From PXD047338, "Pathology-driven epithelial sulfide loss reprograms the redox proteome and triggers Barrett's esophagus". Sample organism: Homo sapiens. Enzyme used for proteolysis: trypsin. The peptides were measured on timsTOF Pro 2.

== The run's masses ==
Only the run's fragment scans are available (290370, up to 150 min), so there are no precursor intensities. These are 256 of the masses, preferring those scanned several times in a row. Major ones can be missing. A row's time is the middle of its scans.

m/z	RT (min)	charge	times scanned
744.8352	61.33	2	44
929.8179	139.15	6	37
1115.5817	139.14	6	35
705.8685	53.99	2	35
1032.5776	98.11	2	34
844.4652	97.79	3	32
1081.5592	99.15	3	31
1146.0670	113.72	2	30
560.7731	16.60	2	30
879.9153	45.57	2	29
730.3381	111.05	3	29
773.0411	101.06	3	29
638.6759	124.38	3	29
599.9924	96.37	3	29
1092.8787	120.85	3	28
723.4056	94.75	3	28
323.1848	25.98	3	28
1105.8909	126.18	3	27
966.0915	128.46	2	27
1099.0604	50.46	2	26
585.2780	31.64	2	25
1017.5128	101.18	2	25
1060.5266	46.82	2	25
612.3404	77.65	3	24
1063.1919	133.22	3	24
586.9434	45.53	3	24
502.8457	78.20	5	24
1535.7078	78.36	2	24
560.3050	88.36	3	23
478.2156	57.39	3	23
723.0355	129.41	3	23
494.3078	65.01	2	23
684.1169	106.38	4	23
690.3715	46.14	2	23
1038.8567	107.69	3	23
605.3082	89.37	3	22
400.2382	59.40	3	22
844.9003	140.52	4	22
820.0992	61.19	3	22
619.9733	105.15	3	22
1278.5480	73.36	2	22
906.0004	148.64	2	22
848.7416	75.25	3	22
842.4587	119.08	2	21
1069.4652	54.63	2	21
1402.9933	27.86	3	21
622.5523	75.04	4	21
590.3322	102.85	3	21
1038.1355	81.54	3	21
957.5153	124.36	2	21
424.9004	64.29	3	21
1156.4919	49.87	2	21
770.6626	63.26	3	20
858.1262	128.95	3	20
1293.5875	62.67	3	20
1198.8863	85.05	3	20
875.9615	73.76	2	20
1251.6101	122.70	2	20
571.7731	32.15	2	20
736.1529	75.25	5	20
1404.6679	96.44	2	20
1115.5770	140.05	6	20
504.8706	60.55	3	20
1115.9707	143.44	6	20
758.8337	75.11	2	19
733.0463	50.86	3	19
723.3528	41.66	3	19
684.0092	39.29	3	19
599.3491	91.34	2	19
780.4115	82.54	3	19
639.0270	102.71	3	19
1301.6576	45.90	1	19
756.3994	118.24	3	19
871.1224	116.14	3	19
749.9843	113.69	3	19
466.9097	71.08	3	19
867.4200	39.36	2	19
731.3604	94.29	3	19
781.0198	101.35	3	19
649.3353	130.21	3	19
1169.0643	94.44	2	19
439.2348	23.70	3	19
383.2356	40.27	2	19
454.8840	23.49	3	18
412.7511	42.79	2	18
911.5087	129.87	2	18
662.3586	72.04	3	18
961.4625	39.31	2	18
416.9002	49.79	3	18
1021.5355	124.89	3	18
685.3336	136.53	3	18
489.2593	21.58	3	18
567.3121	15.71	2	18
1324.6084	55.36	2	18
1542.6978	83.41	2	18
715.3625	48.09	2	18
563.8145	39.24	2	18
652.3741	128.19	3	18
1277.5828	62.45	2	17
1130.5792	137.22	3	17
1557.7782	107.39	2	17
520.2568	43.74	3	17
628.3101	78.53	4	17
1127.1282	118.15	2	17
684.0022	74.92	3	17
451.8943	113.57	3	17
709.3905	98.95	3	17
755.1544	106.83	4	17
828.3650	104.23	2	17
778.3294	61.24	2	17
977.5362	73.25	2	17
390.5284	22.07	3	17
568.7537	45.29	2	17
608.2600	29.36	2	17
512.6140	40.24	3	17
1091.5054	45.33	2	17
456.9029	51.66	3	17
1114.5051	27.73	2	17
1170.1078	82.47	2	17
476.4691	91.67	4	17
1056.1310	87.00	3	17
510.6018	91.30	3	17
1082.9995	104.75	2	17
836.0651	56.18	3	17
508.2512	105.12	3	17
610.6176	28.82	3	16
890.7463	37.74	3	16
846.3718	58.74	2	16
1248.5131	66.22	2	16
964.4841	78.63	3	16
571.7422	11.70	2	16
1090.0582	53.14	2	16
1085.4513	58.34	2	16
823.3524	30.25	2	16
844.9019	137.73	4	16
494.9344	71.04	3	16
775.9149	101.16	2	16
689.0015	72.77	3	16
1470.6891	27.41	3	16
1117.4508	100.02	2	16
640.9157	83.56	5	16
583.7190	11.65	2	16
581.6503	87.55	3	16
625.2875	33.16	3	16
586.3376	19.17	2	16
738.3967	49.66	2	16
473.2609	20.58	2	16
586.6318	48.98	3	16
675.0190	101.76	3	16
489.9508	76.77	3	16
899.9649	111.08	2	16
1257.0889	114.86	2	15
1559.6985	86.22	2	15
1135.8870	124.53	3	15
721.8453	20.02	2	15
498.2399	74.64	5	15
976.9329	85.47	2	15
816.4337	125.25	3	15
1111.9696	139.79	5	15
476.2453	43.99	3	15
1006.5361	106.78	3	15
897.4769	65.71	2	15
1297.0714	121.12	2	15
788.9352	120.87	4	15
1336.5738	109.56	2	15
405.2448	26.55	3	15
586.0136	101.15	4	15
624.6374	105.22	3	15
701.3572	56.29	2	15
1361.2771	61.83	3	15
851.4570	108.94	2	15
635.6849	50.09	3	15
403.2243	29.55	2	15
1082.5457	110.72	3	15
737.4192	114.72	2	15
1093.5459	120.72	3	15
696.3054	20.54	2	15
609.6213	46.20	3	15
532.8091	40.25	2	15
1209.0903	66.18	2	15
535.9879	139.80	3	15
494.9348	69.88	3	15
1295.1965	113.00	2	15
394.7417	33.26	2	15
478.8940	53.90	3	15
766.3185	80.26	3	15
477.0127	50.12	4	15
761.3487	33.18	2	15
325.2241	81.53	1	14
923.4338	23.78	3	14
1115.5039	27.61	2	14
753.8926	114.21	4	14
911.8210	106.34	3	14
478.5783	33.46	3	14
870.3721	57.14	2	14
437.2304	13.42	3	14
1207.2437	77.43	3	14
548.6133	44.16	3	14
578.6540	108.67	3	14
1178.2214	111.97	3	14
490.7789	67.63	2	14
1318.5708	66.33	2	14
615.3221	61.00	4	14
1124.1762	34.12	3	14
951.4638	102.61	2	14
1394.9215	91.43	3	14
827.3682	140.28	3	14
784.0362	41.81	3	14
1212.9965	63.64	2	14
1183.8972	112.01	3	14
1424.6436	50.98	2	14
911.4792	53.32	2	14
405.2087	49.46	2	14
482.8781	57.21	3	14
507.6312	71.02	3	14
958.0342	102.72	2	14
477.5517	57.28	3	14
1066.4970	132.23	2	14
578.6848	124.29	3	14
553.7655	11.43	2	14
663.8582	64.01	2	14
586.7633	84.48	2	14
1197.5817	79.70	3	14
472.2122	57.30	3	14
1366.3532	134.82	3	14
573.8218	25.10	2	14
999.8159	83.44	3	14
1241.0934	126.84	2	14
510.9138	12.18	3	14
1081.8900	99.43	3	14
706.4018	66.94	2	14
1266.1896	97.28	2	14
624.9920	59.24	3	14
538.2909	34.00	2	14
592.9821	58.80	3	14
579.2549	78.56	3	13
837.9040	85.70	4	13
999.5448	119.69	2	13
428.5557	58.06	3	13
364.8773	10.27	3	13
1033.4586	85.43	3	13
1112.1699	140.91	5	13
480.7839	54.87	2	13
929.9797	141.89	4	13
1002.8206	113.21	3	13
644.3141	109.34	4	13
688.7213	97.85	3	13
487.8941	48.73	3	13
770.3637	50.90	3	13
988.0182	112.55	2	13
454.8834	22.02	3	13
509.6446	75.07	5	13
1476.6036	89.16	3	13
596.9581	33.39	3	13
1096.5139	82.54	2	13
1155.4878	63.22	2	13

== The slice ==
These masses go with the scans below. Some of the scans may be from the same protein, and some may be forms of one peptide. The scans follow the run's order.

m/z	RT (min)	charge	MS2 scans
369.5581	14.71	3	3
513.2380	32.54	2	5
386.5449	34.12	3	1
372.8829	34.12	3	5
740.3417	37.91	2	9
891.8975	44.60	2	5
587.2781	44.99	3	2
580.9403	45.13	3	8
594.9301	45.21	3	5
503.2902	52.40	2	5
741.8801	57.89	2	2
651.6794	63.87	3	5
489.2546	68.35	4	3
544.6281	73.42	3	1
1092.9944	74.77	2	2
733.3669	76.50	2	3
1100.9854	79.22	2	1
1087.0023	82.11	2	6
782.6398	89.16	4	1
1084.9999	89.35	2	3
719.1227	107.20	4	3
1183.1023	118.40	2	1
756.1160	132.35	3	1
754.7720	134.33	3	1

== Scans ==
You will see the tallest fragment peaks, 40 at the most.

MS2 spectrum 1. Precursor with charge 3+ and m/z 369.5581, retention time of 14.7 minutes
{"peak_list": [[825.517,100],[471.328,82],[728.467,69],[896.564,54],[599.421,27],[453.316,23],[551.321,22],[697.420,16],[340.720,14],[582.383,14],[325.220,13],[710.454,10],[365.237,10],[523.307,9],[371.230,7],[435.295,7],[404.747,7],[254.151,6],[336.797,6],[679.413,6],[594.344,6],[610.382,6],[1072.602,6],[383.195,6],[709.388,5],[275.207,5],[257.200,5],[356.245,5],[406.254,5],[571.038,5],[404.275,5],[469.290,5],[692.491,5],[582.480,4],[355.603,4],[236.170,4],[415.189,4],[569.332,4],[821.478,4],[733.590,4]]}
ID: [Gln->pyro-Glu]-QVAPEKPVKK - 0.99
Protein: Activated RNA polymerase II transcriptional coactivator p15 (SUB1, P53999)
Explained peaks:
y4++: 236.170
a3: 254.151
y2: 275.207
internal-KPV: 325.220
y7-NH3++: 404.747
y4-H2O: 453.316
y4: 471.328
internal-PEKPV: 551.321
y5: 599.421
internal-PEKPVK: 679.413
y6-H2O: 710.454
y6: 728.467
y7: 825.517
y8: 896.564

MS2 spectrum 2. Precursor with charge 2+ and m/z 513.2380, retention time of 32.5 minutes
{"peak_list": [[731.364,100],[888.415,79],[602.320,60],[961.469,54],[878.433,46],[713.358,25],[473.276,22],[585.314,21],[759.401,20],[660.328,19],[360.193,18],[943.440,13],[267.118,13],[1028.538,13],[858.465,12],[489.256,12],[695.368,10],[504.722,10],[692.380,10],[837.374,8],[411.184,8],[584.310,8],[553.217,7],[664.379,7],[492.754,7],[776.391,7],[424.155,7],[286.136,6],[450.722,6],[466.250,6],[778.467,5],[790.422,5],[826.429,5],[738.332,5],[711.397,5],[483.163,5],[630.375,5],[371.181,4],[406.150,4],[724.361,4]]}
ID: M[Oxidation]FEELGQR - 0.99
Protein: Heat shock protein 105 kDa (HSPH1, Q92598)
Explained peaks:
a2: 267.118
y3: 360.193
b3-H2O: 406.150
b3: 424.155
y4: 473.276
p-NH3++: 504.722
y5-H2O: 584.310
y5: 602.320
y6-H2O: 713.358
y6: 731.364
y7: 878.433

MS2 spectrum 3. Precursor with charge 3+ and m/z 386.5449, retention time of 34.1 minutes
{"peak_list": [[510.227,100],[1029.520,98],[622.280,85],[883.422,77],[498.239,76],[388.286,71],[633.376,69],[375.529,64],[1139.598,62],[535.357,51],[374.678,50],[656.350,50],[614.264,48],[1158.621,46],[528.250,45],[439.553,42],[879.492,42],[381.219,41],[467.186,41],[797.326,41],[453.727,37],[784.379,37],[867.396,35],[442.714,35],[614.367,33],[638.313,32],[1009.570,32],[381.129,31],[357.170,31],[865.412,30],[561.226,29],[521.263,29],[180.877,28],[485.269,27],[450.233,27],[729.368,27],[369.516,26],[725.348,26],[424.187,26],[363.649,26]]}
ID: KDLQNFLKK and an aluminium ion in place of three protons (+23.958 Da), position not fixed by the fragments - 0.85; alternatively other - 0.15
Protein: Protein S100-A9 (S100A9, P06702)
Explained peaks:
y3: 388.286
y4: 535.357
b7-H2O: 865.412
b7: 883.422
y8: 1029.520

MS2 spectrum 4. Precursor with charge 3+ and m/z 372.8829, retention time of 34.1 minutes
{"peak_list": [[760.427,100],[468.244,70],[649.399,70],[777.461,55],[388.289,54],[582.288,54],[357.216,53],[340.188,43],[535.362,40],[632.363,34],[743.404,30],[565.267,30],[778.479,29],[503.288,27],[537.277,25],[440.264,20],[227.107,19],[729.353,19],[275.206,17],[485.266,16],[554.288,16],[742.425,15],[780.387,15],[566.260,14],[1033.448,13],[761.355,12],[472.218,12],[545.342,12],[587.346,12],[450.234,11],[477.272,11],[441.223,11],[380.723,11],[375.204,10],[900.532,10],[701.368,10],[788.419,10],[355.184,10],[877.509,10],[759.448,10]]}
ID: KDLQ[Ammonia-loss]NFLKK - 0.70; alternatively other - 0.30
Protein: Protein S100-A9 (S100A9, P06702), if the peptide is right
Explained peaks:
b2-NH3: 227.107
y2: 275.206
b3-NH3: 340.188
b3: 357.216
internal-NFL: 375.204
y6++: 380.723
y3: 388.289
b4-H2O: 450.234
b4: 468.244
y4: 535.362
a5: 554.288
b5-NH3: 565.267
b5: 582.288
y5: 649.399
b6: 729.353
y6-NH3: 743.404
y6: 760.427

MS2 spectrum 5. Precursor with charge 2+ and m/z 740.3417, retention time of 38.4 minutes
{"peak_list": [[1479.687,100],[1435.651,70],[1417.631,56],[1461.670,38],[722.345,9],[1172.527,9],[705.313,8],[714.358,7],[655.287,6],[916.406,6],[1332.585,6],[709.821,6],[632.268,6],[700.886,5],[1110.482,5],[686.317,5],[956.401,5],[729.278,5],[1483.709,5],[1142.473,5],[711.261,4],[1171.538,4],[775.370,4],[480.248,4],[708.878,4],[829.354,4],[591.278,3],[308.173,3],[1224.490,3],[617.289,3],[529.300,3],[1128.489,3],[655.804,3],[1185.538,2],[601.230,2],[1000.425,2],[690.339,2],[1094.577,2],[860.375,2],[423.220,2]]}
ID: LGHPDTLNQGEFK and an aluminium ion in place of three protons (+23.958 Da), position not fixed by the fragments - 0.40; alternatively other - 0.60
Protein: Protein S100-A9 (S100A9, P06702), if the peptide is right
Explained peaks:
b3: 308.173
y3: 423.220
y4: 480.248
y5-NH3: 591.278
y11++: 655.287
y6-NH3: 705.313
y6: 722.345
b9: 1000.425
y10: 1172.527

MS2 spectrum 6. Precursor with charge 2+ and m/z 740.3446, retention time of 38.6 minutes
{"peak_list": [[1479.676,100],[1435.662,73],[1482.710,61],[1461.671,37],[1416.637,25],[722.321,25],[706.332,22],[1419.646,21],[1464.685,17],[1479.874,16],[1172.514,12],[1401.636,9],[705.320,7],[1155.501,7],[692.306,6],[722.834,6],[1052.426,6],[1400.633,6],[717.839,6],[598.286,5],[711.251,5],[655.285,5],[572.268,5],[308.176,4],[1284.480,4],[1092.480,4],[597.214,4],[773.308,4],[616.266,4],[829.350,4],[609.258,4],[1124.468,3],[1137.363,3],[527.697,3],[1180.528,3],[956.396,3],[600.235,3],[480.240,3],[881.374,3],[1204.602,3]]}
ID: LGHPDTLNQGEFK and an aluminium ion in place of three protons (+23.958 Da), position not fixed by the fragments - 0.40; alternatively other - 0.60
Protein: Protein S100-A9 (S100A9, P06702), if the peptide is right
Explained peaks:
b3: 308.176
y4: 480.240
y11++: 655.285
y6-NH3: 705.320
y10-NH3: 1155.501
y10: 1172.514
p: 1479.676

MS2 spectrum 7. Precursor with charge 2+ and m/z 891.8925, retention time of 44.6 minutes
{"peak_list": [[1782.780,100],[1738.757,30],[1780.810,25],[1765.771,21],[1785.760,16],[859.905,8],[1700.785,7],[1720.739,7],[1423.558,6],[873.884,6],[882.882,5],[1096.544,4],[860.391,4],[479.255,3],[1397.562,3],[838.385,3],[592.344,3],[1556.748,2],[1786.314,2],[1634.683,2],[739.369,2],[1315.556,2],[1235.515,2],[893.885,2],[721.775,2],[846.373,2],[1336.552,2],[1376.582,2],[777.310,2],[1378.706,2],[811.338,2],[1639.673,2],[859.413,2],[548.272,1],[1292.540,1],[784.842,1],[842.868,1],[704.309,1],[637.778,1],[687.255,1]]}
ID: VIEHIM[Oxidation]EDLDTNADK with an aluminium ion in place of three protons (+23.958 Da); the site is not settled - 0.40; alternatively other - 0.60
Protein: Protein S100-A9 (S100A9, P06702), if the peptide is right
Explained peaks:
b4: 479.255
y5: 548.272
b5: 592.344
y6: 687.255
b6: 739.369
y13-NH3++: 777.310
p-H2O++: 882.882
b9: 1096.544
b10: 1235.515
b11: 1336.552
y12-H2O: 1423.558
p: 1782.780

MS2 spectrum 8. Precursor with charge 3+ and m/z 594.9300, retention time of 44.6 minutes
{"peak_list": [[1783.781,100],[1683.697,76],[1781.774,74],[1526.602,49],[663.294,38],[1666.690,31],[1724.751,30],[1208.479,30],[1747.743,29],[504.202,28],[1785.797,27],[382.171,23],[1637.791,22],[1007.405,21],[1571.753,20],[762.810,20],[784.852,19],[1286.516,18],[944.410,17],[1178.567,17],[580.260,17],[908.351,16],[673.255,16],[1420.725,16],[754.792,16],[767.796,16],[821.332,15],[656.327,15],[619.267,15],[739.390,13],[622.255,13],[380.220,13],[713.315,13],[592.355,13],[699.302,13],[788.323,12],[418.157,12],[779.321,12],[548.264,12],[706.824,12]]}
ID: VIEHIM[Oxidation]EDLDTNADK, carrying an aluminium ion in place of three protons (+23.958 Da) at an undetermined site - 0.40; alternatively other - 0.60
Protein: Protein S100-A9 (S100A9, P06702), if the peptide is right
Explained peaks:
b8++: 504.202
y5: 548.264
b5: 592.355
y6: 663.294
b6: 739.390
b8: 1007.405
y11-H2O: 1286.516
y14-NH3: 1666.690
y14: 1683.697

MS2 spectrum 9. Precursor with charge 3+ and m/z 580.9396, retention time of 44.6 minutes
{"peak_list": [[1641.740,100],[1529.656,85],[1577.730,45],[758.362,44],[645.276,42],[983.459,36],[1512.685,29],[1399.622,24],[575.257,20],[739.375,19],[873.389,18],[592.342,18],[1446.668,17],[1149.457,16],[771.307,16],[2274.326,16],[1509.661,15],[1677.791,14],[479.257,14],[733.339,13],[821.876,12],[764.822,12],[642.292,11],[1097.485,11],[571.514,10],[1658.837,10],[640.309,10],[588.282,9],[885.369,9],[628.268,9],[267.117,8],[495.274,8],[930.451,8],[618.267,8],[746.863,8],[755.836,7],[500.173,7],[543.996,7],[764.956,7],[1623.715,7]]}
ID: VIEHIM[Oxidation]EDLDT[Dehydrated]NADK - 0.35; alternatively VIEHIM[Oxidation]EDLDTNAD[Dehydrated]K - 0.25; alternatively VIEHIM[Oxidation]EDLD[Dehydrated]TNADK - 0.25
Protein: Protein S100-A9 (S100A9, P06702)
Explained peaks for the leading candidate:
b4: 479.257
p-NH3+++: 575.257
b5: 592.342
y6-NH3: 628.268
y6: 645.276
b6: 739.375
y13-H2O++: 755.836
y7: 758.362
y13++: 764.822
y8: 873.389
b8: 983.459
y10: 1149.457
y12: 1399.622
y14-CH4SO: 1577.730
y14-H2O: 1623.715
y14: 1641.740

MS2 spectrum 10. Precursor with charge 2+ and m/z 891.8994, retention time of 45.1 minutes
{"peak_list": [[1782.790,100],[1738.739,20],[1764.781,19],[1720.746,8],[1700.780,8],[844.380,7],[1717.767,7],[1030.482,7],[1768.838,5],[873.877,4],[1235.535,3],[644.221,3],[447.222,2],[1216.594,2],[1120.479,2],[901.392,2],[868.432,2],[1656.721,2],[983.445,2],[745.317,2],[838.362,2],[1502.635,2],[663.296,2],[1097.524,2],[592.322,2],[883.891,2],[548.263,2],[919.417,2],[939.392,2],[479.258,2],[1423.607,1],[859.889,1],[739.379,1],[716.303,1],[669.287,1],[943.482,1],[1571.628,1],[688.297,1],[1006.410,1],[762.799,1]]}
ID: VIEHIM[Oxidation]EDLDTNADK and an aluminium ion in place of three protons (+23.958 Da), position not fixed by the fragments - 0.40; alternatively other - 0.60
Protein: Protein S100-A9 (S100A9, P06702), if the peptide is right
Explained peaks:
y4: 447.222
b4: 479.258
y5: 548.263
y6: 663.296
b6: 739.379
p-CH4SO++: 859.889
b7: 868.432
b9: 1120.479
b10: 1235.535
p: 1782.790

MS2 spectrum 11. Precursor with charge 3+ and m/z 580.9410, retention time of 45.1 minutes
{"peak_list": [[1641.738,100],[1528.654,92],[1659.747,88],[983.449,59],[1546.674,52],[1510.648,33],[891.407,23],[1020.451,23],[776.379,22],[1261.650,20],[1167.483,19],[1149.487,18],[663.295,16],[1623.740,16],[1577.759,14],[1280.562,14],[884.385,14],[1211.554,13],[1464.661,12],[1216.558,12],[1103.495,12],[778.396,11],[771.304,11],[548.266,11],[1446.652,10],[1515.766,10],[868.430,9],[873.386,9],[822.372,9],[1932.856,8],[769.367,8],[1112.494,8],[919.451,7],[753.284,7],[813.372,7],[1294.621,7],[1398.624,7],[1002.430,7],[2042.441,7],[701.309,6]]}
ID: unidentified

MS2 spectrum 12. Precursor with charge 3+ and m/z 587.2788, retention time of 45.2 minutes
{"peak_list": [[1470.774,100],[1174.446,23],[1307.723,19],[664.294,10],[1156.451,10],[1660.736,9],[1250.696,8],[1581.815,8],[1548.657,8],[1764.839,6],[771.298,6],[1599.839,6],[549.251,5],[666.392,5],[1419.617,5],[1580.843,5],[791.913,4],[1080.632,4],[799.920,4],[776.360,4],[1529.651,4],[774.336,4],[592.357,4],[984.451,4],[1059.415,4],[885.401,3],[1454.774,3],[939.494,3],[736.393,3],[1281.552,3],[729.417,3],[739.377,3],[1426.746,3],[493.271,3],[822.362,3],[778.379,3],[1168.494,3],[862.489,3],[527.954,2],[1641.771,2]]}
ID: VIEHIM[Oxidation]EDLDTN[Deamidated]ADK - 0.60; alternatively other - 0.40
Protein: Protein S100-A9 (S100A9, P06702), if the peptide is right
Explained peaks:
y5: 549.251
b6: 739.377
y13++: 774.336
y14-NH3++: 822.362
y11: 1281.552
y13-H2O: 1529.651
y14: 1660.736

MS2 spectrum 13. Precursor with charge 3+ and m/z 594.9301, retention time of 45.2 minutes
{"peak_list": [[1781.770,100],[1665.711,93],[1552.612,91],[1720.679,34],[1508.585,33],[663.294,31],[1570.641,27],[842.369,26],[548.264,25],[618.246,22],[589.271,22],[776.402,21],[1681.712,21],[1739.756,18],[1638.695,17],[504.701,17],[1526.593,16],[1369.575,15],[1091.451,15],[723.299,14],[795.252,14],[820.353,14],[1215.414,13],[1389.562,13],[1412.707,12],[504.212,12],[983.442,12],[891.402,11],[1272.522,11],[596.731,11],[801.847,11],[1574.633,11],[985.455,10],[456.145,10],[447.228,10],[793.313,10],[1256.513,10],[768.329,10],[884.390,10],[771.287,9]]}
ID: VIEHIM[Oxidation]EDLDTNADK with an aluminium ion in place of three protons (+23.958 Da); the site is not settled - 0.40; alternatively other - 0.60
Protein: Protein S100-A9 (S100A9, P06702), if the peptide is right
Explained peaks:
y4: 447.228
b8++: 504.212
y5: 548.264
p-NH3+++: 589.271
y6: 663.294
y14++: 842.369
y13-H2O: 1552.612
y13: 1570.641
y14-H2O: 1665.711

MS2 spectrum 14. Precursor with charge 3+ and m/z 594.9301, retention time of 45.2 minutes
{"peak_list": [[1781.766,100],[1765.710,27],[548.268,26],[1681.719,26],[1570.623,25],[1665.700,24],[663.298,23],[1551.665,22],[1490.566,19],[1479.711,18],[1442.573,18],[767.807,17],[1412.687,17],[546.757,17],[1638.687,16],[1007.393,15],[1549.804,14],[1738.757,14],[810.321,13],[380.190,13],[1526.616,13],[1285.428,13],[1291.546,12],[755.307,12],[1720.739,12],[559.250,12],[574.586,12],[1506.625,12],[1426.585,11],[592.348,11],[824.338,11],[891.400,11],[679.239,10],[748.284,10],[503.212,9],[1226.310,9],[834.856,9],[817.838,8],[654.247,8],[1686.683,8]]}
ID: VIEHIM[Oxidation]EDLDTNADK plus an aluminium ion in place of three protons (+23.958 Da), site not determined - 0.40; alternatively other - 0.60
Protein: Protein S100-A9 (S100A9, P06702), if the peptide is right
Explained peaks:
internal-IEH: 380.190
y5: 548.268
b5: 592.348
y6: 663.298
b14-NH3++: 810.321
y8: 891.400
b8: 1007.393
y13-CH4SO: 1506.625
y13: 1570.623
y14-H2O: 1665.700

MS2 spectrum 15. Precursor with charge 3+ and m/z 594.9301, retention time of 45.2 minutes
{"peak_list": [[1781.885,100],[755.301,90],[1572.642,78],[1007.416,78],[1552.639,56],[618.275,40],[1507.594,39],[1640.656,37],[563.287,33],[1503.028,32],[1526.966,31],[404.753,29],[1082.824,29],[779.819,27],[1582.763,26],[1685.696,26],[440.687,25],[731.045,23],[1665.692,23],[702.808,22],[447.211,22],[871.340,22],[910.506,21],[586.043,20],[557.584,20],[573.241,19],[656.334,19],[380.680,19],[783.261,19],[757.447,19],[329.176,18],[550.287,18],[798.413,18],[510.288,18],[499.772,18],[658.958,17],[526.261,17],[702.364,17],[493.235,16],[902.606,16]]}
ID: unidentified

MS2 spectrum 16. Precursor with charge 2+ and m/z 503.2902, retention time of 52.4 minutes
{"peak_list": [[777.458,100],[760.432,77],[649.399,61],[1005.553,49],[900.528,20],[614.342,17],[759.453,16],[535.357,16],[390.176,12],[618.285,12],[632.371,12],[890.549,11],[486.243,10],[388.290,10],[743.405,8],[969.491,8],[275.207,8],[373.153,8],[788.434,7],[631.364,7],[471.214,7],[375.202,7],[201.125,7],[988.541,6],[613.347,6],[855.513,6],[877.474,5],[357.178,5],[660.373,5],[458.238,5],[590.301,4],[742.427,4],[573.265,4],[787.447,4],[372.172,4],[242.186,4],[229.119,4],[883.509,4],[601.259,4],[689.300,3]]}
ID: DLQNFLKK - 0.99
Protein: Protein S100-A9 (S100A9, P06702)
Explained peaks:
a2: 201.125
b2: 229.119
internal-LK: 242.186
y2: 275.207
b3: 357.178
internal-NFL: 375.202
y3: 388.290
internal-QNF: 390.176
b4: 471.214
y4: 535.357
b5-NH3: 601.259
b5: 618.285
y5-NH3: 632.371
y5: 649.399
y6-NH3: 760.432
y6: 777.458
y7: 890.549

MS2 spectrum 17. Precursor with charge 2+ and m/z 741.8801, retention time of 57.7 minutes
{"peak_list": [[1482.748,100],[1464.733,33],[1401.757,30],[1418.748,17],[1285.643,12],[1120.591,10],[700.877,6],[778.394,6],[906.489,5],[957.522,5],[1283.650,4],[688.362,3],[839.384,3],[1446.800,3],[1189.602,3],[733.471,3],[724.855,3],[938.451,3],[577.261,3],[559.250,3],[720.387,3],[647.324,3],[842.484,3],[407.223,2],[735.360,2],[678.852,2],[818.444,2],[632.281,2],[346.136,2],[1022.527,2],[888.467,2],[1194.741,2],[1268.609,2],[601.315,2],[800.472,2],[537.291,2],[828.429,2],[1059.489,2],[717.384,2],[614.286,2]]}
ID: QAYVDKLEELM[Oxidation]K - 0.90
Protein: Heat shock protein 105 kDa (HSPH1, Q92598)
Explained peaks:
b3-NH3: 346.136
b5-H2O: 559.250
b5: 577.261
y5-CH4SO: 601.315
y6: 778.394
b7: 818.444
y7: 906.489
y8-CH4SO: 957.522
b9-NH3: 1059.489
y9: 1120.591
b10: 1189.602
y10: 1283.650
p: 1482.748

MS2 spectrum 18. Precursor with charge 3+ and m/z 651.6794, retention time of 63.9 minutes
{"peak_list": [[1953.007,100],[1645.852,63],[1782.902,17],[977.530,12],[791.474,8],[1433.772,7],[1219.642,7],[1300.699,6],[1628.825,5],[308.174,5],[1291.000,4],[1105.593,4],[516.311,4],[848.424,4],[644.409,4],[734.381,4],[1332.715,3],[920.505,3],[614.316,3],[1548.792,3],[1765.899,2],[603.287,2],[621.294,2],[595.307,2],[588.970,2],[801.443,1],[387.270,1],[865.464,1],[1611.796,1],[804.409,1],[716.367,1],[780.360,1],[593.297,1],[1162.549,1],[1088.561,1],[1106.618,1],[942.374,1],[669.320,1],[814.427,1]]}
ID: LGHPDTLNQGEFKELVR - 0.99
Protein: Protein S100-A9 (S100A9, P06702)
Explained peaks:
b3: 308.174
y3: 387.270
y4: 516.311
b6-H2O: 603.287
b6: 621.294
y5: 644.409
internal-PDTLNQ: 669.320
b7-H2O: 716.367
b7: 734.381
y6: 791.474
y14-H2O++: 814.427
b8: 848.424
y7: 920.505
y8: 977.530
y9-NH3: 1088.561
y9: 1105.593
b11: 1162.549
y10: 1219.642
y11: 1332.715
y12: 1433.772
y13: 1548.792
y14-NH3: 1628.825
y14: 1645.852
y15-NH3: 1765.899
y15: 1782.902
p: 1953.007

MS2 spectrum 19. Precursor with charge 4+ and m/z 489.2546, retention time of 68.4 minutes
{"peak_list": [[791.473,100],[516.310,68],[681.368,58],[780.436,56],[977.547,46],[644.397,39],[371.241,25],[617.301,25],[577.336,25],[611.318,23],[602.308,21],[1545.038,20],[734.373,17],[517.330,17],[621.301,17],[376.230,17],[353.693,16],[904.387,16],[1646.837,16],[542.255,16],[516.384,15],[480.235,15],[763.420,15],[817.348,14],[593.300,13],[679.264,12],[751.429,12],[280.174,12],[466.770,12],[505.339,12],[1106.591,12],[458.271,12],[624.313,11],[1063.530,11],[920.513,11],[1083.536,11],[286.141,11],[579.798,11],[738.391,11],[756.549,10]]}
ID: LGHPDTLNQ[Deamidated]GEFKELVR - 0.45; alternatively LGHPDTLN[Deamidated]QGEFKELVR - 0.35; alternatively LGHPDTLNQGEFKELVR as its M+1 isotope - 0.15
Protein: Protein S100-A9 (S100A9, P06702)
Explained peaks for the leading candidate:
a3: 280.174
b13+++: 480.235
y4: 516.310
a6: 593.300
y10-NH3++: 602.308
b6: 621.301
y5: 644.397
b7: 734.373
y6: 791.473
y7: 920.513
y8: 977.547
y9: 1106.591
y14: 1646.837

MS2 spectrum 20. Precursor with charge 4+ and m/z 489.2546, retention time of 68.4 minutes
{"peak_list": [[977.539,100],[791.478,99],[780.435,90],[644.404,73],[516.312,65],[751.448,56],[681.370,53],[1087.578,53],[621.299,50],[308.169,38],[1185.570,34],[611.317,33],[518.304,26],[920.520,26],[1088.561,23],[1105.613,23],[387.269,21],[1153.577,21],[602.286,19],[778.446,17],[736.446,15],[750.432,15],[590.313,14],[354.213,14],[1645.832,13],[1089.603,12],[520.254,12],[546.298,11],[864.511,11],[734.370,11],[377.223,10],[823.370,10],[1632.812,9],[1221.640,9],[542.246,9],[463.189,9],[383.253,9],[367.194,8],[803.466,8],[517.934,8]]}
Relative to scan 18, this peptide measures about 0.97 Da heavier. Recurring here: that scan's b7, y3, y4, y5, y6, y7, y8 and y9.
ID: LGHPDTLN[Deamidated]QGEFKELVR - 0.70; alternatively LGHPDTLNQGEFKELVR as its M+1 isotope - 0.20; alternatively LGHPDTLNQ[Deamidated]GEFKELVR - 0.05
Protein: Protein S100-A9 (S100A9, P06702)
Explained peaks for the leading candidate:
b3: 308.169
y3: 387.269
y4: 516.312
b5: 520.254
internal-PDTLN[Deamidated]: 542.246
b6: 621.299
y5: 644.404
b7: 734.370
y6: 791.478
y7: 920.520
y8: 977.539
y9-H2O: 1087.578
y9-NH3: 1088.561
y9: 1105.613

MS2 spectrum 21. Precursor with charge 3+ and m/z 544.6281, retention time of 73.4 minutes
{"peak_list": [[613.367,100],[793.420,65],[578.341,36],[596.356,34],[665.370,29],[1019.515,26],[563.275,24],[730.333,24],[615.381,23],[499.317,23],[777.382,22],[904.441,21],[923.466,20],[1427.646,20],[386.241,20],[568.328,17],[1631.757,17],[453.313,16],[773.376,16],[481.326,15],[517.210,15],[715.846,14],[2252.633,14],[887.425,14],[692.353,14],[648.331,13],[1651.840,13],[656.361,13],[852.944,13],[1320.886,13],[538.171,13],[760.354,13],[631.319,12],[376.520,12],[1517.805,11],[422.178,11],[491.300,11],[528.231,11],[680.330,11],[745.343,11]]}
ID: KGISLNPEQW[Trp->Kynurenin]SQLK - 0.35; alternatively other - 0.65
Protein: Activated RNA polymerase II transcriptional coactivator p15 (SUB1, P53999), if the peptide is right
Explained peaks:
b4: 386.241
b5: 499.317
b6: 613.367
y5-NH3: 648.331
y5: 665.370
y6: 793.420
y7-H2O: 904.441
y8: 1019.515

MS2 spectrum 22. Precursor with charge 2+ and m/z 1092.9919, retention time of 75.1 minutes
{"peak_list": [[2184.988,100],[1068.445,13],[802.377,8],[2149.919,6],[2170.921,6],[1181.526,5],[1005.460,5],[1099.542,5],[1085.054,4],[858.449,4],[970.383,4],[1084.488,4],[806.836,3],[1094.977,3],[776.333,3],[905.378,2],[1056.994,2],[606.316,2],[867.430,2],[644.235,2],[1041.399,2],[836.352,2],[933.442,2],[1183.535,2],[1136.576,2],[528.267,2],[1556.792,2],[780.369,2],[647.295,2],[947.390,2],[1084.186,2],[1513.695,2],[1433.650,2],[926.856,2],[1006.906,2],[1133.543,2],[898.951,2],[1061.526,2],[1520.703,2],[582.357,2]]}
ID: LLTETEDW[Oxidation]LYEEGEDQAK - 0.40; alternatively other - 0.60
Protein: Heat shock protein 105 kDa (HSPH1, Q92598), if the peptide is right
Explained peaks:
y6: 647.295
y7: 776.333
b7: 802.377
y8: 905.378
y9: 1068.445
y10: 1181.526

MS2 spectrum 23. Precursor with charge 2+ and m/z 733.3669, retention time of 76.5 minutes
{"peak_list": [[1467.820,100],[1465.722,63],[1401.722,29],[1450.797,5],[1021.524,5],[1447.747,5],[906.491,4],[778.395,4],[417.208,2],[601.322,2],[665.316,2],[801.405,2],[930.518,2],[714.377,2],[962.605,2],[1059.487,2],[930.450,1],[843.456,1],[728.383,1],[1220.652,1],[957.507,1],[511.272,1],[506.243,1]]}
Relative to scan 17, the neutral mass is about 17.03 Da lighter. Recurring here: scan 17's y6 and y7. Moved by the same mass: scan 17's b7 to 801.405.
ID: [Gln->pyro-Glu]-QAYVDKLEELM[Oxidation]K - 0.90
Protein: Heat shock protein 105 kDa (HSPH1, Q92598)
Explained peaks:
y8++: 511.272
y5: 665.316
y6: 778.395
b7: 801.405
y7: 906.491
b8: 930.450
y8: 1021.524
b9: 1059.487
p: 1465.722

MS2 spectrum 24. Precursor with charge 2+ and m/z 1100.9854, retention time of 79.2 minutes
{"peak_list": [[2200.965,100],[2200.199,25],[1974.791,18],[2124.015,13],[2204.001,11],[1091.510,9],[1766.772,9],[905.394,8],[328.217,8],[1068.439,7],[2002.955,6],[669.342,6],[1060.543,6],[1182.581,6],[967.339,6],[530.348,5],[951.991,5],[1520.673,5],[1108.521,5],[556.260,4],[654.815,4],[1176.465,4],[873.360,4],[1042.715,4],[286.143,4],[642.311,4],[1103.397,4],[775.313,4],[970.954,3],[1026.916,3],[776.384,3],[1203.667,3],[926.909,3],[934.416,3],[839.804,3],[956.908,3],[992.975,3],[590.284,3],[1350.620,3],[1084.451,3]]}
ID: LLTETEDW[Dioxidation]LYEEGEDQAK - 0.35; alternatively other - 0.65
Protein: Heat shock protein 105 kDa (HSPH1, Q92598), if the peptide is right
Explained peaks:
b3: 328.217
y5: 590.284
b6-H2O: 669.342
y8: 905.394
y9: 1068.439
y16: 1974.791
p: 2200.965

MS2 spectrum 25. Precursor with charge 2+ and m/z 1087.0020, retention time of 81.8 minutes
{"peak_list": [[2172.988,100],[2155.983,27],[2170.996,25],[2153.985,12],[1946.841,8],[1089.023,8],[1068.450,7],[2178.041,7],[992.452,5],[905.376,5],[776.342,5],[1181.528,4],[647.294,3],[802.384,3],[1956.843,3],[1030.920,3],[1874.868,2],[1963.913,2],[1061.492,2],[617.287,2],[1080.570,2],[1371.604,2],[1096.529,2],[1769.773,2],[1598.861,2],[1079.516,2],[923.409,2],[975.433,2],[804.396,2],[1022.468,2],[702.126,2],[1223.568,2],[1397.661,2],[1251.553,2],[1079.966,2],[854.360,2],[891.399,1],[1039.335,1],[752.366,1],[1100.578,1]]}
ID: LLTETEDW[Trp->Kynurenin]LYEEGEDQAK - 0.40; alternatively other - 0.60
Protein: Heat shock protein 105 kDa (HSPH1, Q92598), if the peptide is right
Explained peaks:
y6: 647.294
y7: 776.342
b7: 802.384
y8: 905.376
b8: 992.452
y9: 1068.450
y10: 1181.528
y11: 1371.604
b11: 1397.661
y16: 1946.841
p: 2172.988

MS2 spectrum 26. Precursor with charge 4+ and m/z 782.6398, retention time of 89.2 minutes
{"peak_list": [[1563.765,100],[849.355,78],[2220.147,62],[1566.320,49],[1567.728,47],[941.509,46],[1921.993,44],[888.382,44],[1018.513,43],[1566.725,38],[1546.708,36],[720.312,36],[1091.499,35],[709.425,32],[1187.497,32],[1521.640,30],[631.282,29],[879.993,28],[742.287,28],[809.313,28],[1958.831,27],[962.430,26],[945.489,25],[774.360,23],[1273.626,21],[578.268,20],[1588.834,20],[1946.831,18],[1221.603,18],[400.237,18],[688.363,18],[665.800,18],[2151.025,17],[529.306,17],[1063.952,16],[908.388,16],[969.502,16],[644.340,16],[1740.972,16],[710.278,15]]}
ID: LM[Oxidation]NDM[Oxidation]TAVALNYGIYKQDLPSLDEKPR - 0.90
Protein: Heat shock protein 105 kDa (HSPH1, Q92598)
Explained peaks:
y4: 529.306
y5: 644.340
b7: 809.313
b8: 908.388
y8: 941.509
y17++: 1018.513
y13: 1588.834
y16: 1921.993
y19: 2220.147

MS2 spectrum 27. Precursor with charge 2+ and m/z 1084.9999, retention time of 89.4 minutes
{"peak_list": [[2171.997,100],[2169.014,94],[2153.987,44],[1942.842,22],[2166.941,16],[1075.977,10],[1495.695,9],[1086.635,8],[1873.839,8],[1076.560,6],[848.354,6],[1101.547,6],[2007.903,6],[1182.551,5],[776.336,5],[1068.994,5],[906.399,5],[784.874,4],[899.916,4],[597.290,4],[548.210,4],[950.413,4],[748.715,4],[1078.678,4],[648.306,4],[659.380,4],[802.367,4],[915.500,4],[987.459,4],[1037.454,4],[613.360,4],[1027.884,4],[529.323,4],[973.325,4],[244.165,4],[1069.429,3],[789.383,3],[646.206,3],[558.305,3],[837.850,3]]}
ID: LLTETEDWLYEEGEDQAK - 0.90
Protein: Heat shock protein 105 kDa (HSPH1, Q92598)
Explained peaks:
b5: 558.305
y7: 776.336
b7: 802.367
y14-NH3++: 848.354
p-H2O++: 1075.977
b9: 1101.547
y16: 1942.842

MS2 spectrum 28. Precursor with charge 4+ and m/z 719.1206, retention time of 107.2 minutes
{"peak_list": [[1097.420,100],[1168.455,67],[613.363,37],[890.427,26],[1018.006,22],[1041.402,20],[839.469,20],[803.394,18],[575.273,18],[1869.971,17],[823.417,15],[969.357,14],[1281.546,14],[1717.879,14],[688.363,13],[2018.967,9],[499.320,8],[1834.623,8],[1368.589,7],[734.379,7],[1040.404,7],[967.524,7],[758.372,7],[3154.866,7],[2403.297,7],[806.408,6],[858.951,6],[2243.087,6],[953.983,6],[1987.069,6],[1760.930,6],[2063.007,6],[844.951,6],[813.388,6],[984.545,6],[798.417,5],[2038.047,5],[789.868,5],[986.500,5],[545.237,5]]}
ID: KGISLNPEQW[Trp->Kynurenin]SQLKEQISDIDDAVR - 0.40; alternatively other - 0.60
Protein: Activated RNA polymerase II transcriptional coactivator p15 (SUB1, P53999), if the peptide is right
Explained peaks:
b5: 499.320
internal-PEQW[Trp->Kynurenin]: 545.237
y5: 575.273
b6: 613.363
y6: 688.363
b13-H2O++: 734.379
b14-H2O++: 798.417
y7: 803.394
y14-H2O++: 806.408
b8: 839.469
y15++: 858.951
y8: 890.427
y16++: 953.983
b9: 967.524
y17++: 1018.006
y19-H2O: 2243.087

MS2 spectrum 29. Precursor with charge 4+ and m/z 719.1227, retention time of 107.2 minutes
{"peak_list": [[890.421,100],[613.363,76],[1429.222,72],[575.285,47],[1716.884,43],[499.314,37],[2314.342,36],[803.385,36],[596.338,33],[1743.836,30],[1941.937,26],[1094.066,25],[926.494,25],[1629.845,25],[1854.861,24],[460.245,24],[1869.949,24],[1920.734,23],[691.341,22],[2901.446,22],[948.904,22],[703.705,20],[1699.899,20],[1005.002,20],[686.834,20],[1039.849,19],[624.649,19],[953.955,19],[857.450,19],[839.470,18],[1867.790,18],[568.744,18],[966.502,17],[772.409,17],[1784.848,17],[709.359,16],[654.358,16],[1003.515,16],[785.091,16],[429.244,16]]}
ID: KGISLNPEQW[Trp->Kynurenin]SQLKEQISDIDDAVR - 0.35; alternatively other - 0.65
Protein: Activated RNA polymerase II transcriptional coactivator p15 (SUB1, P53999), if the peptide is right
Explained peaks:
y4: 460.245
b5: 499.314
y5: 575.285
b6-NH3: 596.338
b6: 613.363
b12++: 686.834
y7: 803.385
b8: 839.470
y8: 890.421
y9: 1003.515
y14: 1629.845
y15: 1716.884

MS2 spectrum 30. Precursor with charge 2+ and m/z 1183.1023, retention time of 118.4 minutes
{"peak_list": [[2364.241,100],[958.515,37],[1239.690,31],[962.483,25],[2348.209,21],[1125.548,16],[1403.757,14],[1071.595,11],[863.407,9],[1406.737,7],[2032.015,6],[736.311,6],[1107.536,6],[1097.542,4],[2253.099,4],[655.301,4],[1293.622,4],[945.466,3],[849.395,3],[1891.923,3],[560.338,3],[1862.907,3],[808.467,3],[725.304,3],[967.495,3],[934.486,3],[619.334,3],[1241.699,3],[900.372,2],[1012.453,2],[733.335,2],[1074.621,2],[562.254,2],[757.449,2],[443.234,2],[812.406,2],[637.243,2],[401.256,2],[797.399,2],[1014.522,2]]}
ID: LLSSAFDEVYPALPSDVQTAIK as its M+1 isotope - 0.85; alternatively other - 0.15
Protein: Importin-5 (IPO5, O00410)
Explained peaks:
y5: 560.338
b6: 619.334
b8: 863.407
a9: 934.486
y9: 958.515
b9: 962.483
y10: 1071.595
a10: 1097.542
b10-H2O: 1107.536
b10: 1125.548
y12: 1239.690
b12: 1293.622
b13: 1406.737

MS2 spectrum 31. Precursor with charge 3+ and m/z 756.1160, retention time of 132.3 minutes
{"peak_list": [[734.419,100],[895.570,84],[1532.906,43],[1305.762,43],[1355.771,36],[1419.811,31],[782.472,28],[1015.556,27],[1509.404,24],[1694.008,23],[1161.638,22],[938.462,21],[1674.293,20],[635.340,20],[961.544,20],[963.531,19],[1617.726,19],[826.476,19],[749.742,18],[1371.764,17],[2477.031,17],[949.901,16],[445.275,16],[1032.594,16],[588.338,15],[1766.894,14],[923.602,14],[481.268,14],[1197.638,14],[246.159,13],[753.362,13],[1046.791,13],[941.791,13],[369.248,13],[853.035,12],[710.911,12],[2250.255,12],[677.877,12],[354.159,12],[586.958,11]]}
ID: IKVVNVELPIEANLVW[Trp->Kynurenin]QLGK - 0.90
Protein: Heat shock protein 105 kDa (HSPH1, Q92598)
Explained peaks:
y4: 445.275
y8++: 481.268
y5: 635.340
y12-NH3++: 677.877
y6: 734.419
b7: 782.472
b8: 895.570
y8: 961.544
y17++: 963.531
y9-NH3: 1015.556
y9: 1032.594
y10: 1161.638
b12: 1305.762
y12: 1371.764
b13: 1419.811
b14: 1532.906

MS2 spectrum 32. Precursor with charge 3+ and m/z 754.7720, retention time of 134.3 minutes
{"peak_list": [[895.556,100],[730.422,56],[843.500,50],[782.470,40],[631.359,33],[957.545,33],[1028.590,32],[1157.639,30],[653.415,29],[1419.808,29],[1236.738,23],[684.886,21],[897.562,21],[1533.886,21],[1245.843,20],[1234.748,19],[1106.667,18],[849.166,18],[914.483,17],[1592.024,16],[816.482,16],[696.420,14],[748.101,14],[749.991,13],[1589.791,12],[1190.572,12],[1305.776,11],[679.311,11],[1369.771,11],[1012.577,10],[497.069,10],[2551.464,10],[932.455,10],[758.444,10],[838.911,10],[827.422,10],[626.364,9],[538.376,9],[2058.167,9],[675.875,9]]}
Compared with scan 31, the neutral mass is about 4.03 Da lighter. Shared peaks include scan 31's b7, b8, b12 and b13.
ID: IKVVNVELPIEANLVWQLGK - 0.90
Protein: Heat shock protein 105 kDa (HSPH1, Q92598)
Explained peaks:
y5: 631.359
y12-NH3++: 675.875
y6: 730.422
b14-NH3++: 758.444
b7: 782.470
b15++: 816.482
y7: 843.500
b8: 895.556
y8: 957.545
y9: 1028.590
y10: 1157.639
b11: 1234.748
b12: 1305.776
b13: 1419.808

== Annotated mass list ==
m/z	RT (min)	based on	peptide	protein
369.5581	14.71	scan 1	[Gln->pyro-Glu]-QVAPEKPVKK	SUB1
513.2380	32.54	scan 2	M[Oxidation]FEELGQR	HSPH1
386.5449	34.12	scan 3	KDLQNFLKK plus an aluminium ion in place of three protons (+23.958 Da), site not determined	S100A9
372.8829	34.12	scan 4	KDLQ[Ammonia-loss]NFLKK (uncertain)	S100A9, if the peptide is right
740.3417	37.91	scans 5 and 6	LGHPDTLNQGEFK, carrying an aluminium ion in place of three protons (+23.958 Da) at an undetermined site (only a guess)	S100A9, if the peptide is right
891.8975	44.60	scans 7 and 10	VIEHIM[Oxidation]EDLDTNADK plus an aluminium ion in place of three protons (+23.958 Da), site not determined (only a guess)	S100A9, if the peptide is right
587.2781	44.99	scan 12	VIEHIM[Oxidation]EDLDTN[Deamidated]ADK (uncertain)	S100A9, if the peptide is right
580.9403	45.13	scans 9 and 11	VIEHIM[Oxidation]EDLDT[Dehydrated]NADK (site uncertain)	S100A9
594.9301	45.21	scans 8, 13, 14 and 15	VIEHIM[Oxidation]EDLDTNADK, carrying an aluminium ion in place of three protons (+23.958 Da) at an undetermined site (only a guess)	S100A9, if the peptide is right
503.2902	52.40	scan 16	DLQNFLKK	S100A9
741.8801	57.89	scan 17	QAYVDKLEELM[Oxidation]K	HSPH1
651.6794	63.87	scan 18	LGHPDTLNQGEFKELVR	S100A9
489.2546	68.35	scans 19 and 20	LGHPDTLN[Deamidated]QGEFKELVR (modification uncertain)	S100A9
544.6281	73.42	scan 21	KGISLNPEQW[Trp->Kynurenin]SQLK (only a guess)	SUB1, if the peptide is right
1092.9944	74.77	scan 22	LLTETEDW[Oxidation]LYEEGEDQAK (only a guess)	HSPH1, if the peptide is right
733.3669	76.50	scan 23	[Gln->pyro-Glu]-QAYVDKLEELM[Oxidation]K	HSPH1
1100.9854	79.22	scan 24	LLTETEDW[Dioxidation]LYEEGEDQAK (only a guess)	HSPH1, if the peptide is right
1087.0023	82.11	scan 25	LLTETEDW[Trp->Kynurenin]LYEEGEDQAK (only a guess)	HSPH1, if the peptide is right
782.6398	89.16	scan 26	LM[Oxidation]NDM[Oxidation]TAVALNYGIYKQDLPSLDEKPR	HSPH1
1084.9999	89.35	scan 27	LLTETEDWLYEEGEDQAK	HSPH1
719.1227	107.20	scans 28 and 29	KGISLNPEQW[Trp->Kynurenin]SQLKEQISDIDDAVR (only a guess)	SUB1, if the peptide is right
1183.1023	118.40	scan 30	LLSSAFDEVYPALPSDVQTAIK as its M+1 isotope	IPO5
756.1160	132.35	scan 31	IKVVNVELPIEANLVW[Trp->Kynurenin]QLGK	HSPH1
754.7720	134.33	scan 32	IKVVNVELPIEANLVWQLGK	HSPH1

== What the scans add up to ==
- Scans 2, 17, 23, 26, 27, 31 and 32: 5 peptides of Heat shock protein 105 kDa (HSPH1, Q92598). These scans cover residues 170-196, 589-608, 668-697 and 715-722 of its 858 residues. Scans 22, 24 and 25 may belong here too.
- Scans 3, 9, 16, 18, 19 and 20: 4 peptides of Protein S100-A9 (S100A9, P06702). These scans cover residues 26-51 and 58-72 of its 114 residues. Scans 4, 5, 6, 7, 8, 10, 12, 13 and 14 may belong here too.